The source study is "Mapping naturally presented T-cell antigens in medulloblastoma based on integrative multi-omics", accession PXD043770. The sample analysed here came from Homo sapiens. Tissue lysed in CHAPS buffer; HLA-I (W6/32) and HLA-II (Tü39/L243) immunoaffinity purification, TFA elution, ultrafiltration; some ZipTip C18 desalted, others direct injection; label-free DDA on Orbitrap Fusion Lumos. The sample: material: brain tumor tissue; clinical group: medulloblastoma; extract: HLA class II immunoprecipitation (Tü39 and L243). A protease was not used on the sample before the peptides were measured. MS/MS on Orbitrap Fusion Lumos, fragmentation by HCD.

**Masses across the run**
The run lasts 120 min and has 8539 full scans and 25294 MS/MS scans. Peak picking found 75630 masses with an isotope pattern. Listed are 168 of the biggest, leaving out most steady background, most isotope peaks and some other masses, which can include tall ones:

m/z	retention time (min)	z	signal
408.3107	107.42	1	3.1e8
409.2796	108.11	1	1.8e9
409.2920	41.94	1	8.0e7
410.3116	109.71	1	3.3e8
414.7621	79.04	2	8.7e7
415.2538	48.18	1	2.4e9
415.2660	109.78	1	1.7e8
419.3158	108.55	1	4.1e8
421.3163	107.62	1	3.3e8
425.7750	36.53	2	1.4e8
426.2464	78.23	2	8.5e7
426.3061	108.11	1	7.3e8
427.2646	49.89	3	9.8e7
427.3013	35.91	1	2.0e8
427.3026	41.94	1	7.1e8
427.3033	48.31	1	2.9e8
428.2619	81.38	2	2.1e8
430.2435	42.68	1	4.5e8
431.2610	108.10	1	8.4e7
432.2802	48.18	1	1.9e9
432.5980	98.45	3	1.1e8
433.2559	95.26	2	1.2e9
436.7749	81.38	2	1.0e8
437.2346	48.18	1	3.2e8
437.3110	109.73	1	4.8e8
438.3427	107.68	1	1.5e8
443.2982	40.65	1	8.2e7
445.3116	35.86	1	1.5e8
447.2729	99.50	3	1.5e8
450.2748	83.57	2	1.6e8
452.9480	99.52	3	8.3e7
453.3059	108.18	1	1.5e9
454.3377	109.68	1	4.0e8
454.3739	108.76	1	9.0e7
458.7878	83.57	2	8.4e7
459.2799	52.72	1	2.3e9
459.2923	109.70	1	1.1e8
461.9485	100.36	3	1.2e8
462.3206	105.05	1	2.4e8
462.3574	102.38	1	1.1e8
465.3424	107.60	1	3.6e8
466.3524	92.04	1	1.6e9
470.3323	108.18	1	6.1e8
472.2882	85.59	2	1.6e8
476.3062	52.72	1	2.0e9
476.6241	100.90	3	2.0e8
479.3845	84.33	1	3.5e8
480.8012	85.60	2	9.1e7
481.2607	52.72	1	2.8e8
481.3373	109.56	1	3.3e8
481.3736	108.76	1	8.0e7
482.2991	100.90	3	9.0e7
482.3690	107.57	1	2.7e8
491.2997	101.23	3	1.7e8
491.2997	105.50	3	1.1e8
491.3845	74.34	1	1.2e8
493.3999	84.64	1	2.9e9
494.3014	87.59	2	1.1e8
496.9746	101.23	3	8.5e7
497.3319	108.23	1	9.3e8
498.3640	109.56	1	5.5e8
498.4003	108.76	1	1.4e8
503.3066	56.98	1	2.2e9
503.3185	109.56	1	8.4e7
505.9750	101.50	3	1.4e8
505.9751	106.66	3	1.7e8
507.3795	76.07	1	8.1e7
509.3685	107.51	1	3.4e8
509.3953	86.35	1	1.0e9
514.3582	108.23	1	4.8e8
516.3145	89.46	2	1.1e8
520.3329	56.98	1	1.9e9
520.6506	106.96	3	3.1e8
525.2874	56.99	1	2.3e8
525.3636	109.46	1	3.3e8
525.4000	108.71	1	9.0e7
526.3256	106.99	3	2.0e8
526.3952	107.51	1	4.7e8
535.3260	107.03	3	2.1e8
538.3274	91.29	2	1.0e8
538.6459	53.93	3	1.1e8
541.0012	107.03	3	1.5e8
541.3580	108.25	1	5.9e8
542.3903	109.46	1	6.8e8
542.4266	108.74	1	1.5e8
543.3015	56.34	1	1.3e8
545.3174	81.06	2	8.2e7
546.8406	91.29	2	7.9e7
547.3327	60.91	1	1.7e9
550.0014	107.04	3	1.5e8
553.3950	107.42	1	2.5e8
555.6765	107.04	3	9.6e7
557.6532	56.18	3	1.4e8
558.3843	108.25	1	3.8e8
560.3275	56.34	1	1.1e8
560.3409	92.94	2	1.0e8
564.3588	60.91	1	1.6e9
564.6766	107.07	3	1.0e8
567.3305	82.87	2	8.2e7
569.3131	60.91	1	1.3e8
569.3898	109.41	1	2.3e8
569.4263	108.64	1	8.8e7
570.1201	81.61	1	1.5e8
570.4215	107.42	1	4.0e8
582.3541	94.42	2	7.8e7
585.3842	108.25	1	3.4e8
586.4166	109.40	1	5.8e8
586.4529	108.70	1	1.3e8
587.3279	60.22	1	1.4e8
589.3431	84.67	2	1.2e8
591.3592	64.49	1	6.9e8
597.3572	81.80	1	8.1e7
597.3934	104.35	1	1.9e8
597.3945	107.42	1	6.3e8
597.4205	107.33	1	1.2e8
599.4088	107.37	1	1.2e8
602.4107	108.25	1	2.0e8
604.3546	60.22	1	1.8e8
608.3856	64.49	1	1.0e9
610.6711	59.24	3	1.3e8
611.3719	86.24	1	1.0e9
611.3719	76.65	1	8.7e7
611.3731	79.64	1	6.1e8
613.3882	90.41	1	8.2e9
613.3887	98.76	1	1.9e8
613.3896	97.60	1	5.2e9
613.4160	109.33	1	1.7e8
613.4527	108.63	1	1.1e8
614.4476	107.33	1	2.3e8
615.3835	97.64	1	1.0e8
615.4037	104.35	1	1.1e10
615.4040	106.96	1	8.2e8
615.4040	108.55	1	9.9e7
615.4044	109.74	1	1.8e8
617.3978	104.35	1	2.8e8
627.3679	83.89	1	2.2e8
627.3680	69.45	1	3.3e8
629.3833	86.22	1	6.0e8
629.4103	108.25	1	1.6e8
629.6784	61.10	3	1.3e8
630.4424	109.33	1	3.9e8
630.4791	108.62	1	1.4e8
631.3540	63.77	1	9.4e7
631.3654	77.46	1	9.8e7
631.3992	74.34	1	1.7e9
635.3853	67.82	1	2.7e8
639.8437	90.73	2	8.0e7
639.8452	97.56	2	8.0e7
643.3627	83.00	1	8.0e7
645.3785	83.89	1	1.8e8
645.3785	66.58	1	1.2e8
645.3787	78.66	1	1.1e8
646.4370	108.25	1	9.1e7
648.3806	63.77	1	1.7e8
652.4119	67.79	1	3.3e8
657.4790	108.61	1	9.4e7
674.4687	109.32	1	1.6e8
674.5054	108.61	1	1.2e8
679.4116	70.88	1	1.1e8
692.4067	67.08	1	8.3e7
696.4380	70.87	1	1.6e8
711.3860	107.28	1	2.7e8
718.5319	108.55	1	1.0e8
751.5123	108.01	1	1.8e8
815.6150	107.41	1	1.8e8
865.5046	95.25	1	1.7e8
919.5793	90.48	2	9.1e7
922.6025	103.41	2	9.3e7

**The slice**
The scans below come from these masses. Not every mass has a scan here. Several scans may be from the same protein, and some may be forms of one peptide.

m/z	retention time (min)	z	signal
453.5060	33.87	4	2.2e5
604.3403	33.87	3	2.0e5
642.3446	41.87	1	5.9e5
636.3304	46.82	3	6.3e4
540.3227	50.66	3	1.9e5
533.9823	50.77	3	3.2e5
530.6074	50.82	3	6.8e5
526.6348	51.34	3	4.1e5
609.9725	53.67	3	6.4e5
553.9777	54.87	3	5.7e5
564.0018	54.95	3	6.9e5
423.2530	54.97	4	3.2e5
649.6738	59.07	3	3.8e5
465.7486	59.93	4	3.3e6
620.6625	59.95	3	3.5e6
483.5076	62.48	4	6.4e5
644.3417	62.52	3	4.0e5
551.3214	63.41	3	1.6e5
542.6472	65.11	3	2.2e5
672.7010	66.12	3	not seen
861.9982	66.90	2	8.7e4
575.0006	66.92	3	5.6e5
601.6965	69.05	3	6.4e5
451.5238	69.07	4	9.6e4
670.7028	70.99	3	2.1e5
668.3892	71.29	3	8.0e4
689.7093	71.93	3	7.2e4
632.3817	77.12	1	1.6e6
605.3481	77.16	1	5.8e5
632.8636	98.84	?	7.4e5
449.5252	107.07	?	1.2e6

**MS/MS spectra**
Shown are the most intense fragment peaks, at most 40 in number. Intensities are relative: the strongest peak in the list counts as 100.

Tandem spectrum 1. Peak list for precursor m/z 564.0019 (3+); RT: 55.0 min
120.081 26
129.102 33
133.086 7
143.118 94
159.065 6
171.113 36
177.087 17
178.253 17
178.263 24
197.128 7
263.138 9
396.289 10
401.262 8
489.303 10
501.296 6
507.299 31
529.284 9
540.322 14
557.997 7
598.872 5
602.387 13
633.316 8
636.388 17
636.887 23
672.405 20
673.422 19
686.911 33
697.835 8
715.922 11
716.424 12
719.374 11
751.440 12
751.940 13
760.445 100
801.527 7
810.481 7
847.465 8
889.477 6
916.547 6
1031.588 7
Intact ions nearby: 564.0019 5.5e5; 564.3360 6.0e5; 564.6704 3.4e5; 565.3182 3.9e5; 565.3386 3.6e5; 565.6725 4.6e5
Annotated peaks:
y2 +SA: 177.087
y5 +KLA: 489.303
y6 +L: 602.387
y7 +A: 673.422
y8^2+ +K: 401.262
y9 +D: 916.547
y12^2+ +KNL: 636.388
y13^2+ +T: 686.911
y14^2+ +F: 760.445
y14^3+: 507.299
y15^3+ +V: 540.322
b2 +AV: 171.113
b8: 889.477
y14-H2O^2+: 751.440
a2: 143.118
parent-H2O^3+: 557.997
imm. F: 120.081
y12^2+ M+1: 636.887
y14-H2O^2+ M+1: 751.940
Leading candidate: AVFTKNLDKALKLASA
P(correct): 0.99

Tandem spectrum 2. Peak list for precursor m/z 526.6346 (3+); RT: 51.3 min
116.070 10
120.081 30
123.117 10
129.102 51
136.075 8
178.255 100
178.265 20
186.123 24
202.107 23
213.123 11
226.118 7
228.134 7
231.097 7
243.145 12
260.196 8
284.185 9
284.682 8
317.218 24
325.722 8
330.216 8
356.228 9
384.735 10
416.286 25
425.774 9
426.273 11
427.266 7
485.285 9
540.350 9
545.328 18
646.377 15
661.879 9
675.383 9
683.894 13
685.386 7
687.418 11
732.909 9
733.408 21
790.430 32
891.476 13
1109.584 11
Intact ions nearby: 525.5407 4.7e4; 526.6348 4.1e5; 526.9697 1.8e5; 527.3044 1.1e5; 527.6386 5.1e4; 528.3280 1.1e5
Annotated peaks:
y2 +KL: 260.196
y3 +G: 317.218
y4 +V: 416.286
y5 +E: 545.328
y6 +T: 646.377
y7 +S: 733.408
y8 +G: 790.430
y9 +T: 891.476
y11 +AF: 1109.584
y14^2+ +NKI: 732.909
b2 +IN: 228.134
b3 +K: 356.228
b5 +IA: 540.350
b6 +F: 687.418
internal NKIA: 427.266
imm. F: 120.081
Leading candidate: INKIAFTGSTEVGKL
P(correct): 0.99

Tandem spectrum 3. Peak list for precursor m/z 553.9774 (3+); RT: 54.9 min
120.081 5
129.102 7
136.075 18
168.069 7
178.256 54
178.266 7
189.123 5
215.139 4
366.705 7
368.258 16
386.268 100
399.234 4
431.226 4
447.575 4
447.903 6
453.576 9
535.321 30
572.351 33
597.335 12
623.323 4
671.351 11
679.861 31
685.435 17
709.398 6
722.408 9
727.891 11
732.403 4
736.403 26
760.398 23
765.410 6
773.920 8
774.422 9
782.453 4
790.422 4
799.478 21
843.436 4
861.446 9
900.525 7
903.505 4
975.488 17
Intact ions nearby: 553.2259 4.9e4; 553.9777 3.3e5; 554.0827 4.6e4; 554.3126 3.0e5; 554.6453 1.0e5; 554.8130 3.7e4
Annotated peaks:
y2 +IG: 189.123
y5 +NRL: 572.351
y6 +L: 685.435
y7 +N: 799.478
y8 +T: 900.525
y12^2+: 709.398
y13^2+ +E: 773.920
b3 +IER: 399.234
b5 +PT: 597.335
b6 +Y: 760.398
b7 +T: 861.446
b7^2+: 431.226
b8 +N: 975.488
b11^2+ +LNR: 679.861
b12^2+ +L: 736.403
y7-NH3: 782.453
y13-NH3^2+: 765.410
b7-H2O: 843.436
b11-NH3^2+: 671.351
b12-NH3^2+: 727.891
a2: 215.139
a6: 732.403
imm. Y: 136.075
y13^2+ M+1: 774.422
Leading candidate: IERPTYTNLNRLIG
P(correct): 0.99

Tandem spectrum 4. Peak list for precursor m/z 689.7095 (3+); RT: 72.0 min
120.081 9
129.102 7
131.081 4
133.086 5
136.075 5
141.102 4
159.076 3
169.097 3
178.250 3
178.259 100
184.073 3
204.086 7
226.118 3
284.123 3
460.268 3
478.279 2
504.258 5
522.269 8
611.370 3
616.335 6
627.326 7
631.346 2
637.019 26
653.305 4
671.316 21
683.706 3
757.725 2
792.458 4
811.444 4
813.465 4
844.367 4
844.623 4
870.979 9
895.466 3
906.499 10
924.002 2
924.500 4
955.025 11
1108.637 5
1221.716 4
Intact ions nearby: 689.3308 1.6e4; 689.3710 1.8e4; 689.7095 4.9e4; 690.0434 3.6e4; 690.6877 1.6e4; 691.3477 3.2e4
Annotated peaks:
y7: 792.458
y10 +STK: 1108.637
y11 +L: 1221.716
y11^2+: 611.370
y15^2+: 813.465
y16^2+ +D: 870.979
y17^2+ +A: 906.499
y18^2+ +P: 955.025
y18^3+: 637.019
b2 +GT: 159.076
y1-H2O: 129.102
a2: 131.081
parent-H2O^3+: 683.706
internal PAD: 284.123
imm. F: 120.081
Leading candidate: GTPADGFTVLSTKSLFLGQK
P(correct): 0.90

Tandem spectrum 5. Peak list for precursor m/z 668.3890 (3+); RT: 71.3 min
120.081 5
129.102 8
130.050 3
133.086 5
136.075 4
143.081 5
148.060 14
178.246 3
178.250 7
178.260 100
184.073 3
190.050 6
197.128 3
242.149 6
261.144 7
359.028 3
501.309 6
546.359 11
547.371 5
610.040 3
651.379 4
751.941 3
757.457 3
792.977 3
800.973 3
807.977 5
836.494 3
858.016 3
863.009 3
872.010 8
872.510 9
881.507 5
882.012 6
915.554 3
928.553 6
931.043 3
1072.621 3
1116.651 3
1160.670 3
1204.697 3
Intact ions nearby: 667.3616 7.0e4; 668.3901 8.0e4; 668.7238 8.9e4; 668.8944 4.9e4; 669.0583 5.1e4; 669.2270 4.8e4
Annotated peaks:
y1 +E: 148.060
y2 +L: 261.144
y9: 915.554
y15^2+: 807.977
y16^2+ +F: 881.507
y17^2+ +V: 931.043
b2 +AA: 143.081
b3 +V: 242.149
b14^2+: 757.457
b15^2+ +A: 792.977
b16^2+ +S: 836.494
b17^2+ +A: 872.010
b18^2+ +L: 928.553
y1-H2O: 130.050
b17-H2O^2+: 863.009
imm. F: 120.081
b17^2+ M+1: 872.510
y16^2+ M+1: 882.012
Leading candidate: AAVFTKNLDKALKLASALE
P(correct): 0.99

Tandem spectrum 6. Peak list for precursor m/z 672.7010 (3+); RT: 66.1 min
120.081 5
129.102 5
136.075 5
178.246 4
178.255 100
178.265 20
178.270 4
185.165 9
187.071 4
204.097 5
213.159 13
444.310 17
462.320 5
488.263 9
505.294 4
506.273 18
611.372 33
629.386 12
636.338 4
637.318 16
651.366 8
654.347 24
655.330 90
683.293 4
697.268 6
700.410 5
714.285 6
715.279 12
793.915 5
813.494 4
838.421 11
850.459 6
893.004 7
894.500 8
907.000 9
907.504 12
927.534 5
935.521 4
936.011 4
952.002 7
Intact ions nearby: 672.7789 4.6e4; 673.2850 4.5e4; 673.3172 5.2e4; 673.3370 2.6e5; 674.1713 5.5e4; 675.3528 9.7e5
Annotated peaks:
y2 +GQ: 204.097
y6: 700.410
y7 +L: 813.494
y8 +N: 927.534
y15^2+: 894.500
y16^2+ +D: 952.002
b13^2+: 793.915
b14^2+ +L: 850.459
b15^2+ +I: 907.000
b16^2+ +G: 935.521
y2-NH3: 187.071
imm. Y: 136.075
b15^2+ M+1: 907.504
Leading candidate: LDIERPTYTNLNRLIGQ
P(correct): 0.99

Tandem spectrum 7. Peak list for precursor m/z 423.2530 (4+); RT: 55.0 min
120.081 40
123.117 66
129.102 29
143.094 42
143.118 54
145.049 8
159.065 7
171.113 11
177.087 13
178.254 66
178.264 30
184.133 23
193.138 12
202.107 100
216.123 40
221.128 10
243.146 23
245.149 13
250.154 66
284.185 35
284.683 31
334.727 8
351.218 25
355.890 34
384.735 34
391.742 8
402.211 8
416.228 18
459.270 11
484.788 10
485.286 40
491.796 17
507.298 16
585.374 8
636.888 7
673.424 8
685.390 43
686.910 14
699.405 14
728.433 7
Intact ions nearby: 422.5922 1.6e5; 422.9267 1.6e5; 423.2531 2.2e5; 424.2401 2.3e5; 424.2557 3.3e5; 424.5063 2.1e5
The same neutral mass as scan 1, at another charge and at about the same time. Shared peaks include scan 1's b2, y2, y7, y13^2+ and y14^3+.
Annotated peaks:
y2 +SA: 177.087
y7: 673.424
y13^2+: 686.910
y14^3+ +F: 507.298
b2 +AV: 171.113
a2: 143.118
imm. F: 120.081
Leading candidate: AVFTKNLDKALKLASA
P(correct): 0.90

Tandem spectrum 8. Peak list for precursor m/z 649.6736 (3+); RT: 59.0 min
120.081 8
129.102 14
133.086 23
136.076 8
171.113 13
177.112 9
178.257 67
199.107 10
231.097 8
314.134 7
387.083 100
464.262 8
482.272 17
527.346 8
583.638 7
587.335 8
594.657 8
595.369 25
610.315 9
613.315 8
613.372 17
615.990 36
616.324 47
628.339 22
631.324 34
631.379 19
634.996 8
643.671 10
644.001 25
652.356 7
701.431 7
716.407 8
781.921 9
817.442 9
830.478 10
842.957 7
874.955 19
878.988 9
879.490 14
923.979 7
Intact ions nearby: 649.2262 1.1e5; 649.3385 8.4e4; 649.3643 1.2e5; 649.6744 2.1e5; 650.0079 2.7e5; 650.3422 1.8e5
Annotated peaks:
y6: 701.431
y7 +E: 830.478
y12^2+: 652.356
y13^2+ +K: 716.407
y14^2+ +M: 781.921
y15^2+ +A: 817.442
y16^2+ +D: 874.955
y16^3+: 583.638
y17^3+ +P: 615.990
b2 +TP: 199.107
b3 +D: 314.134
y16-CH4SO^2+: 842.957
a2: 171.113
parent-CH4SO^3+: 628.339
parent-H2O^3+: 643.671
parent-NH3^3+: 644.001
y17^3+ M+1: 616.324
Leading candidate: TPDAMKAAM[+15.9949]ALEKKLNQA
P(correct): 0.90

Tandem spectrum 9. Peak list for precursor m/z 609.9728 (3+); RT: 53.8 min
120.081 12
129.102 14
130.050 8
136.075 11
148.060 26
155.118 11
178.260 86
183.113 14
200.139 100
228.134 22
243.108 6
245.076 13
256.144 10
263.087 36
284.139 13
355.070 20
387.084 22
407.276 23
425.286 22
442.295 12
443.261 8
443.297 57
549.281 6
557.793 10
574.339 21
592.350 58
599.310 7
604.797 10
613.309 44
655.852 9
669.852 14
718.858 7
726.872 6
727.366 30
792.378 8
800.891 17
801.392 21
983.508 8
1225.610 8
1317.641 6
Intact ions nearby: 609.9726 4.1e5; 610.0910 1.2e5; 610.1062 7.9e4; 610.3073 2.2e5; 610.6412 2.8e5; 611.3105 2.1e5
Annotated peaks:
y1 +E: 148.060
y2 +D: 263.087
y11: 1317.641
y13^2+ +PW: 800.891
b2 +NL: 228.134
b9^2+: 549.281
b12^2+ +LNQ: 726.872
y1-H2O: 130.050
y2-H2O: 245.076
y13-NH3^2+: 792.378
a2: 200.139
imm. Y: 136.075
y13^2+ M+1: 801.392
Leading candidate: NLPWGYKHTLNQIDE
P(correct): 0.90

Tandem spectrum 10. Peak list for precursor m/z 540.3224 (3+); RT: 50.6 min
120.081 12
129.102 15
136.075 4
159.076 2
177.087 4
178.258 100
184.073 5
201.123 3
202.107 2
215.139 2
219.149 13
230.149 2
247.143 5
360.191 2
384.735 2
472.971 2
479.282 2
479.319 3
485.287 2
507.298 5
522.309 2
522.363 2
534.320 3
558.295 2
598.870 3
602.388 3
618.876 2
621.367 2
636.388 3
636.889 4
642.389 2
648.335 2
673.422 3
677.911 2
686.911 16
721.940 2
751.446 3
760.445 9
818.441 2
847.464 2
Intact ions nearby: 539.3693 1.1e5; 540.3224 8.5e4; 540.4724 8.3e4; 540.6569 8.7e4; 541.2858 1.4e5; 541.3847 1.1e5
Against scan 7, this peptide measures about 71.04 Da lighter. The peaks in common include that scan's y2, y7, y13^2+ and y14^3+.
Annotated peaks:
y2 +SA: 177.087
y6: 602.388
y7 +A: 673.422
y12^2+: 636.388
y13^2+ +T: 686.911
y14^2+ +F: 760.445
y14^3+: 507.298
b2 +VF: 247.143
b7: 818.441
b13^2+: 721.940
y2-H2O: 159.076
y14-H2O^2+: 751.446
b11-NH3^2+: 621.367
b12-NH3^2+: 677.911
a2: 219.149
parent-H2O^3+: 534.320
imm. F: 120.081
y12^2+ M+1: 636.889
Leading candidate: VFTKNLDKALKLASA
P(correct): 0.99

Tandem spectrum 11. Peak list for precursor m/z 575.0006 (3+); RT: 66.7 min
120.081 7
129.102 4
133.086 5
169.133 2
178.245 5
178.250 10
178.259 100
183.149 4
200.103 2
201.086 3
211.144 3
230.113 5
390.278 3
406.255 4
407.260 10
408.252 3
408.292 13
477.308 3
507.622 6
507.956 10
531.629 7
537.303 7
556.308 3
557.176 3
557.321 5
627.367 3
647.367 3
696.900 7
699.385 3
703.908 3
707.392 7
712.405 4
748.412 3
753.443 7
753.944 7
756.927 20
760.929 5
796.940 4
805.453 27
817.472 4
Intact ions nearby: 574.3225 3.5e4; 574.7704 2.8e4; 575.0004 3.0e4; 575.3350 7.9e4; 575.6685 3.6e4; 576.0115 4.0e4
Annotated peaks:
y10^2+: 557.321
y13^2+ +GRS: 707.392
y14^2+ +V: 756.927
y15^2+ +P: 805.453
y15^3+: 537.303
b2 +LP: 211.144
b12^2+: 647.367
b13^2+ +L: 703.908
b14^2+ +V: 753.443
b15^2+ +Q: 817.472
y2-H2O: 200.103
y2-NH3: 201.086
y14-NH3^2+: 748.412
y15-NH3^2+: 796.940
a2: 183.149
b14^2+ M+1: 753.944
Leading candidate: LPVGRSVDEALRLVQA
P(correct): 0.99

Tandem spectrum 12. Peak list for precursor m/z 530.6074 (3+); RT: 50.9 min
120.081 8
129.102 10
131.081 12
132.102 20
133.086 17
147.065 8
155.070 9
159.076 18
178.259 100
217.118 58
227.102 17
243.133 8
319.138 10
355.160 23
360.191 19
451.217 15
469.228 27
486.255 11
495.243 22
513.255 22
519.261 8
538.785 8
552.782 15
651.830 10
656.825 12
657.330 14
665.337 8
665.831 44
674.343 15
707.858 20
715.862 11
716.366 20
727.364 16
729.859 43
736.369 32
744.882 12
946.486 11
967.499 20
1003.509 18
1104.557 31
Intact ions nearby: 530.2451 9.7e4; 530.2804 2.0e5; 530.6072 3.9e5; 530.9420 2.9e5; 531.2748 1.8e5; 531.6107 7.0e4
Annotated peaks:
y1 +L: 132.102
y4 +PEQ: 486.255
y11^2+: 716.366
y12^2+ +G: 744.882
b2 +TG: 159.076
b8: 967.499
b9 +H: 1104.557
b9^2+: 552.782
b11^2+ +PE: 665.831
b12^2+ +Q: 729.859
y2-NH3: 243.133
y4-NH3: 469.228
y11-NH3^2+: 707.858
y12-NH3^2+: 736.369
b11-H2O^2+: 656.825
a2: 131.081
internal PE: 227.102
internal PEQ: 355.160
imm. F: 120.081
b11-H2O^2+ M+1: 657.330
Leading candidate: TGTYRQLFHPEQL
P(correct): 0.99

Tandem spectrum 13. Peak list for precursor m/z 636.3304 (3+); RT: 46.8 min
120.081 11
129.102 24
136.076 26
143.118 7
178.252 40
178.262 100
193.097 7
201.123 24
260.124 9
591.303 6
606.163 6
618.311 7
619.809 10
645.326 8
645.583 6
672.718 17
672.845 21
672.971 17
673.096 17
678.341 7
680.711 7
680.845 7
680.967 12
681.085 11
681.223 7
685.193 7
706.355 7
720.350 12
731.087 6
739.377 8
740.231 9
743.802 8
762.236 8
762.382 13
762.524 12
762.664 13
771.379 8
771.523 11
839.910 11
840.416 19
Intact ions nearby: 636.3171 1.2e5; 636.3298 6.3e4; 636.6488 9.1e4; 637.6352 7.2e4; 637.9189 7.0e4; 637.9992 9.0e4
Annotated peaks: none
Leading candidate: none found

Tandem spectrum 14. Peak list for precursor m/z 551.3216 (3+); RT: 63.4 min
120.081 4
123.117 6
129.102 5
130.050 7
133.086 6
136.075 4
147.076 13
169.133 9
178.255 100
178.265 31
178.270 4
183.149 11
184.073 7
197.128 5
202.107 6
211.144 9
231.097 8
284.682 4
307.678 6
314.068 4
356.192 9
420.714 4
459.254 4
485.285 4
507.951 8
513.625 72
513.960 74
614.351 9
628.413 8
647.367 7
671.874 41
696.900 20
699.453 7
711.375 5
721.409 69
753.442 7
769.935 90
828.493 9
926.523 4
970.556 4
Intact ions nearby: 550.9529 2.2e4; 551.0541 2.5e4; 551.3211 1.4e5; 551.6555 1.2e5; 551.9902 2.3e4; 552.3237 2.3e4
Compared with scan 11, this peptide measures about 71.04 Da lighter. Recurring here: scan 11's b2, b12^2+ and b14^2+. Shifted by that mass, divided by the ion's charge: that scan's y13^2+ to 671.874 (y12^2+ here), y14^2+ to 721.409 (y13^2+ here), y15^2+ to 769.935 (y14^2+ here), y15^3+ to 513.625 (y14^3+ here).
Annotated peaks:
y1 +Q: 147.076
y5: 628.413
y6 +A: 699.453
y7 +E: 828.493
y12^2+: 671.874
y13^2+ +V: 721.409
y14^2+ +P: 769.935
y14^3+: 513.625
b2 +LP: 211.144
b12^2+: 647.367
b14^2+ +LV: 753.442
y1-NH3: 130.050
a2: 183.149
y14^3+ M+1: 513.960
Leading candidate: LPVGRSVDEALRLVQ
P(correct): 0.98

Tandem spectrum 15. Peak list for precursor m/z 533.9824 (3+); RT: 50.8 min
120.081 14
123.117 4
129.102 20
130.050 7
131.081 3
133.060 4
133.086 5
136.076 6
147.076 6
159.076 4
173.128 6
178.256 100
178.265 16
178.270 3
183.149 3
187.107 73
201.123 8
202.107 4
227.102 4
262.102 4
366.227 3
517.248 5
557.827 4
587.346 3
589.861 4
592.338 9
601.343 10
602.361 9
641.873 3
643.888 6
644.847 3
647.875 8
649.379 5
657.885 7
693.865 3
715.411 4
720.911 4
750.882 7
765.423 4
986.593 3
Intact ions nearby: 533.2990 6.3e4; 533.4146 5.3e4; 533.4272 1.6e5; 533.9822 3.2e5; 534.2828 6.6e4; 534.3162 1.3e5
Annotated peaks:
y2 +PA: 187.107
b2 +LS: 201.123
b9: 986.593
b10^2+ +Q: 557.827
b11^2+ +S: 601.343
b12^2+ +I: 657.885
b11-H2O^2+: 592.338
a2: 173.128
Leading candidate: LSEKKISSIQSIVPA
P(correct): 0.90

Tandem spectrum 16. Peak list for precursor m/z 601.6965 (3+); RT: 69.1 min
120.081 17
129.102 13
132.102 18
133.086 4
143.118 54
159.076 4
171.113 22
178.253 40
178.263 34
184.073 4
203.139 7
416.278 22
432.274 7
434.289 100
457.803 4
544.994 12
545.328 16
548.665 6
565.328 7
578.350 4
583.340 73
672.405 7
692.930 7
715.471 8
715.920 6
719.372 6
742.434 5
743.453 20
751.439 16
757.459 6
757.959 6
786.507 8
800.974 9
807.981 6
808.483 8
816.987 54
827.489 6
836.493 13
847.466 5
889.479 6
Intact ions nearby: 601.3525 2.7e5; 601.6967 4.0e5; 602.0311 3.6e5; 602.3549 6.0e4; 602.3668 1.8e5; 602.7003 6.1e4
Against scan 1, this peptide measures about 113.08 Da heavier. The peaks in common include that scan's b2 and b8. Moved by the same mass, divided by the ion's charge: that scan's y6 to 715.471 (y7 here), y7 to 786.507 (y8 here), y8^2+ to 457.803 (y9^2+ here), y12^2+ to 692.930 (y13^2+ here), y13^2+ to 743.453 (y14^2+ here).
Annotated peaks:
y1 +L: 132.102
y2 +A: 203.139
y7: 715.471
y8 +A: 786.507
y9^2+ +K: 457.803
y13^2+: 692.930
y14^2+ +T: 743.453
y15^2+ +F: 816.987
y15^3+: 544.994
b2 +AV: 171.113
b8: 889.479
b14^2+: 757.459
b15^2+ +S: 800.974
b16^2+ +A: 836.493
y15-H2O^2+: 807.981
b16-H2O^2+: 827.489
a2: 143.118
internal AS: 159.076
imm. F: 120.081
y15^3+ M+1: 545.328
b14^2+ M+1: 757.959
y15-H2O^2+ M+1: 808.483
Leading candidate: AVFTKNLDKALKLASAL
P(correct): 0.99

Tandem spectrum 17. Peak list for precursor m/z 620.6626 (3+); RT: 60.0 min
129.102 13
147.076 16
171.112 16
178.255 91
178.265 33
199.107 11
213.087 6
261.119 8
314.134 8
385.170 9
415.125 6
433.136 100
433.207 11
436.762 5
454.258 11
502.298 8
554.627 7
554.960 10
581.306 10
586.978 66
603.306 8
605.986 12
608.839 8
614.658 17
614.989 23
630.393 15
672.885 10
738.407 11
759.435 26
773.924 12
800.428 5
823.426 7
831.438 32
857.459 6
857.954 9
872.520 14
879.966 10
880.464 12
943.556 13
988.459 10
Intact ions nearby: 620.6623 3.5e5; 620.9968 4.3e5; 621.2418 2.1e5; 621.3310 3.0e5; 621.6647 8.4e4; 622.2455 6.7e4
Against scan 8, this peptide measures about 87.03 Da lighter. The peaks in common include scan 8's b2 and b3. Moved by the same mass, divided by the ion's charge: scan 8's y12^2+ to 608.839 (y11^2+ here), y13^2+ to 672.885 (y12^2+ here), y14^2+ to 738.407 (y13^2+ here), y15^2+ to 773.924 (y14^2+ here), y16^2+ to 831.438 (y15^2+ here).
Annotated peaks:
y1 +Q: 147.076
y2 +N: 261.119
y4 +KL: 502.298
y5 +K: 630.393
y6 +E: 759.435
y7 +L: 872.520
y7^2+: 436.762
y8 +A: 943.556
y11^2+ +AAM: 608.839
y12^2+ +K: 672.885
y13^2+ +M: 738.407
y14^2+ +A: 773.924
y15^2+ +D: 831.438
y15^3+: 554.627
y16^2+ +P: 879.966
y16^3+: 586.978
b2 +TP: 199.107
b3 +D: 314.134
b4 +A: 385.170
b10: 988.459
b15^2+: 800.428
b16^2+ +N: 857.459
a2: 171.112
parent-H2O^3+: 614.658
parent-NH3^3+: 614.989
internal PD: 213.087
y15^3+ M+1: 554.960
b16^2+ M+1: 857.954
y16^2+ M+1: 880.464
Leading candidate: TPDAMKAAMALEKKLNQ
P(correct): 0.99

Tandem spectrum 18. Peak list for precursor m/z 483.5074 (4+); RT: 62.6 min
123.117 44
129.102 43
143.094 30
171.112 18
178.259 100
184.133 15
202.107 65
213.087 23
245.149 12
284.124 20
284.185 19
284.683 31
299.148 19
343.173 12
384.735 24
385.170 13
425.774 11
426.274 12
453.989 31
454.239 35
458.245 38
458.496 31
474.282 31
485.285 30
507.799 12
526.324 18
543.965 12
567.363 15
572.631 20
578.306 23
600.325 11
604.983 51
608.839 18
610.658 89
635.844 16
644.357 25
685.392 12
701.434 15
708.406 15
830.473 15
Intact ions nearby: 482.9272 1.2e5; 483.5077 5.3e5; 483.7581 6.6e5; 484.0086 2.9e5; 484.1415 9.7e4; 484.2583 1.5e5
Against scan 8, this peptide measures about 16.00 Da lighter. Recurring here: scan 8's y6 and y7. Shifted by that mass, divided by the ion's charge: that scan's y12^2+ to 644.357, y13^2+ to 708.406, y16^3+ to 578.306, y17^3+ to 610.658.
Annotated peaks:
y6: 701.434
y7 +E: 830.473
y9^2+ +AL: 507.799
y11^2+ +AM: 608.839
y12^2+ +A: 644.357
y13^2+ +K: 708.406
y16^3+ +DAM: 578.306
y17^3+ +P: 610.658
y17^4+: 458.245
b4: 385.170
y11-NH3^2+: 600.325
y12-NH3^2+: 635.844
a2: 171.112
internal PDA: 284.124
y17^4+ M+1: 458.496
Leading candidate: TPDAMKAAMALEKKLNQA
P(correct): 0.99

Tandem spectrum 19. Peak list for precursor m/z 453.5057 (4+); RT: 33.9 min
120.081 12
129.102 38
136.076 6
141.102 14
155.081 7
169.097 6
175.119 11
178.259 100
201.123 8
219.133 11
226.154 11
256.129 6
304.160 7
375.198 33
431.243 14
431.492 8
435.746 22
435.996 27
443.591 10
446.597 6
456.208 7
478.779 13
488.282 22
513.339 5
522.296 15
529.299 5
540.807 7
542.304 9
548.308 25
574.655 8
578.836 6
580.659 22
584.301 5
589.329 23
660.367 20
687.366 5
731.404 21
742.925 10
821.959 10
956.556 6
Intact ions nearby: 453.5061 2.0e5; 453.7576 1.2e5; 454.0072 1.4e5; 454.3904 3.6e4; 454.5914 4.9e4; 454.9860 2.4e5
Annotated peaks:
y1 +R: 175.119
y2 +E: 304.160
y3 +A: 375.198
y4 +L: 488.282
y5 +T: 589.329
y6 +A: 660.367
y7 +A: 731.404
y9 +PK: 956.556
y9^2+: 478.779
y10^2+ +S: 522.296
y11^2+ +L: 578.836
y14^2+ +AEK: 742.925
y15^3+ +T: 529.299
y16^2+ +G: 821.959
y16^3+: 548.308
y17^3+ +P: 580.659
y17^4+: 435.746
b2 +AP: 169.097
b11^2+: 540.807
a2: 141.102
internal PG: 155.081
internal LS: 201.123
internal PK: 226.154
internal PGT: 256.129
internal PGTAE: 456.208
internal PGTAEK: 584.301
y17^4+ M+1: 435.996
Leading candidate: APGTAEKLSPKAATLAER
P(correct): 0.99

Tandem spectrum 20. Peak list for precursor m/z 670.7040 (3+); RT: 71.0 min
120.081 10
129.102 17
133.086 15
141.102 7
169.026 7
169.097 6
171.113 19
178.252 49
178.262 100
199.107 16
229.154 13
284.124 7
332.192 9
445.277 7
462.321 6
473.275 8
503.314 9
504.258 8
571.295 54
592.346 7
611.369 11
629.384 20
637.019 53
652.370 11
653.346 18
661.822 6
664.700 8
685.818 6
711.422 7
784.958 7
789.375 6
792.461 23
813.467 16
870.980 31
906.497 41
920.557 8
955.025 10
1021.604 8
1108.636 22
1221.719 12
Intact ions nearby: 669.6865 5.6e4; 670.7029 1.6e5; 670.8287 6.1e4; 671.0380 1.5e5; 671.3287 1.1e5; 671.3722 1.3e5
Against scan 4, the neutral mass is about 57.02 Da lighter. Recurring here: scan 4's y10, y11, y11^2+, y15^2+, y16^2+, y17^2+, y18^2+ and y18^3+.
Annotated peaks:
y3 +GQK: 332.192
y4 +L: 445.277
y5 +F: 592.346
y7 +SL: 792.461
y8 +K: 920.557
y9 +T: 1021.604
y10 +S: 1108.636
y11 +L: 1221.719
y11^2+: 611.369
y13^2+ +TV: 711.422
y14^2+ +F: 784.958
y15^2+ +G: 813.467
y16^2+ +D: 870.980
y17^2+ +A: 906.497
y18^2+ +P: 955.025
y18^3+: 637.019
b2 +TP: 199.107
b8: 789.375
y1-H2O: 129.102
a2: 171.113
parent-H2O^3+: 664.700
internal PA-CO: 141.102
internal PA: 169.097
internal PAD: 284.124
imm. F: 120.081
Leading candidate: TPADGFTVLSTKSLFLGQK
P(correct): 0.99

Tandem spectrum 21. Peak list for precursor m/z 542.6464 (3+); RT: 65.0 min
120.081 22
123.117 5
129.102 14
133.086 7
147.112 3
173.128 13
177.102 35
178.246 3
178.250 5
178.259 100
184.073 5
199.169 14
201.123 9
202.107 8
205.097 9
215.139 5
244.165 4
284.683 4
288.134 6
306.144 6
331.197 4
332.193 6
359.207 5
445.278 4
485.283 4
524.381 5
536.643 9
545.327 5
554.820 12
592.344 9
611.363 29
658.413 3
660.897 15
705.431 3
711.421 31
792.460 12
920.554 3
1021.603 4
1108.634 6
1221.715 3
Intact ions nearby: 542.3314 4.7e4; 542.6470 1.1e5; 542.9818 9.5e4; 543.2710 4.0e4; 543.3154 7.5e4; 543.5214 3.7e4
Relative to scan 20, this peptide measures about 384.17 Da lighter. Recurring here: scan 20's y5, y7, y8, y9, y10, y11, y11^2+ and y13^2+.
Annotated peaks:
y1 +K: 147.112
y3 +GQ: 332.193
y4 +L: 445.278
y5 +F: 592.344
y6 +L: 705.431
y7 +S: 792.460
y8 +K: 920.554
y9 +T: 1021.603
y10 +S: 1108.634
y10^2+: 554.820
y11 +L: 1221.715
y11^2+: 611.363
y12^2+ +V: 660.897
y13^2+ +T: 711.421
b2 +GF: 205.097
b3 +T: 306.144
y1-H2O: 129.102
b3-H2O: 288.134
a2: 177.102
parent-H2O^3+: 536.643
internal TV-CO: 173.128
internal TV: 201.123
imm. F: 120.081
Leading candidate: GFTVLSTKSLFLGQK
P(correct): 0.99

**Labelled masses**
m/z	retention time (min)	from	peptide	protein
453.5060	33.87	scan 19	APGTAEKLSPKAATLAER	SERPINH1
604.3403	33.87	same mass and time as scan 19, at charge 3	APGTAEKLSPKAATLAER	SERPINH1
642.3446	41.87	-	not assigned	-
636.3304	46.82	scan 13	not assigned	-
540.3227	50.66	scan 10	VFTKNLDKALKLASA	ALDH1A3
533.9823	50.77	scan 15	LSEKKISSIQSIVPA	HSPD1
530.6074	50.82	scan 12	TGTYRQLFHPEQL	TUBA1A (or a close relative)
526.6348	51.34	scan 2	INKIAFTGSTEVGKL	ALDH1A3
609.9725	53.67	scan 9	NLPWGYKHTLNQIDE	AHSG
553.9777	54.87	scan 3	IERPTYTNLNRLIG	TUBA1A (or a close relative)
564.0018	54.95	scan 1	AVFTKNLDKALKLASA	ALDH1A3
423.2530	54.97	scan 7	AVFTKNLDKALKLASA	ALDH1A3
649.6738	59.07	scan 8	TPDAMKAAM[+15.9949]ALEKKLNQA	FTL
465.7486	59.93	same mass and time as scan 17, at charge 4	TPDAMKAAMALEKKLNQ	FTL
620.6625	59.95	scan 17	TPDAMKAAMALEKKLNQ	FTL
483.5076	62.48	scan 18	TPDAMKAAMALEKKLNQA	FTL
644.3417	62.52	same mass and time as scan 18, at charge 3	TPDAMKAAMALEKKLNQA	FTL
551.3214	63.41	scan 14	LPVGRSVDEALRLVQ	PRDX2
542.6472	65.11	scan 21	GFTVLSTKSLFLGQK	MACROH2A1
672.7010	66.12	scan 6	LDIERPTYTNLNRLIGQ	TUBA1A (or a close relative)
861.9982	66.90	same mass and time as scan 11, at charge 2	LPVGRSVDEALRLVQA	PRDX2
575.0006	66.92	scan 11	LPVGRSVDEALRLVQA	PRDX2
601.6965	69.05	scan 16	AVFTKNLDKALKLASAL	ALDH1A3
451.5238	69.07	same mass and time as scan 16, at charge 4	AVFTKNLDKALKLASAL	ALDH1A3
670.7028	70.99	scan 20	TPADGFTVLSTKSLFLGQK	MACROH2A1
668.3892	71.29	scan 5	AAVFTKNLDKALKLASALE	ALDH1A3
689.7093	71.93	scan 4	GTPADGFTVLSTKSLFLGQK	MACROH2A1
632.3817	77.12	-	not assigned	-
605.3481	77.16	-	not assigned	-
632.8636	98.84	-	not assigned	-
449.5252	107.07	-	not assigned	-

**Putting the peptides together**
- Scans 1, 2, 5, 7, 10 and 16: 5 peptides of Retinaldehyde dehydrogenase 3 (ALDH1A3, P47895). These scans cover residues 250-264 and 441-459 of its 512 residues.
- Scans 3, 6 and 12: 3 peptides of Tubulin alpha-1A chain (TUBA1A, Q71U36). These scans cover residues 80-92 and 217-233 of its 451 residues. Each could also come from a close relative.
- Scans 4, 20 and 21: 3 peptides of Core histone macro-H2A.1 (MACROH2A1, O75367). These scans cover residues 177-196 of its 369 residues.
- Scans 8, 17 and 18: 2 peptides of Ferritin light chain (FTL, P02792). These scans cover residues 93-110 of its 175 residues.
- Scans 11 and 14: 2 peptides of Peroxiredoxin-2 (PRDX2, P32119). These scans cover residues 146-161 of its 198 residues.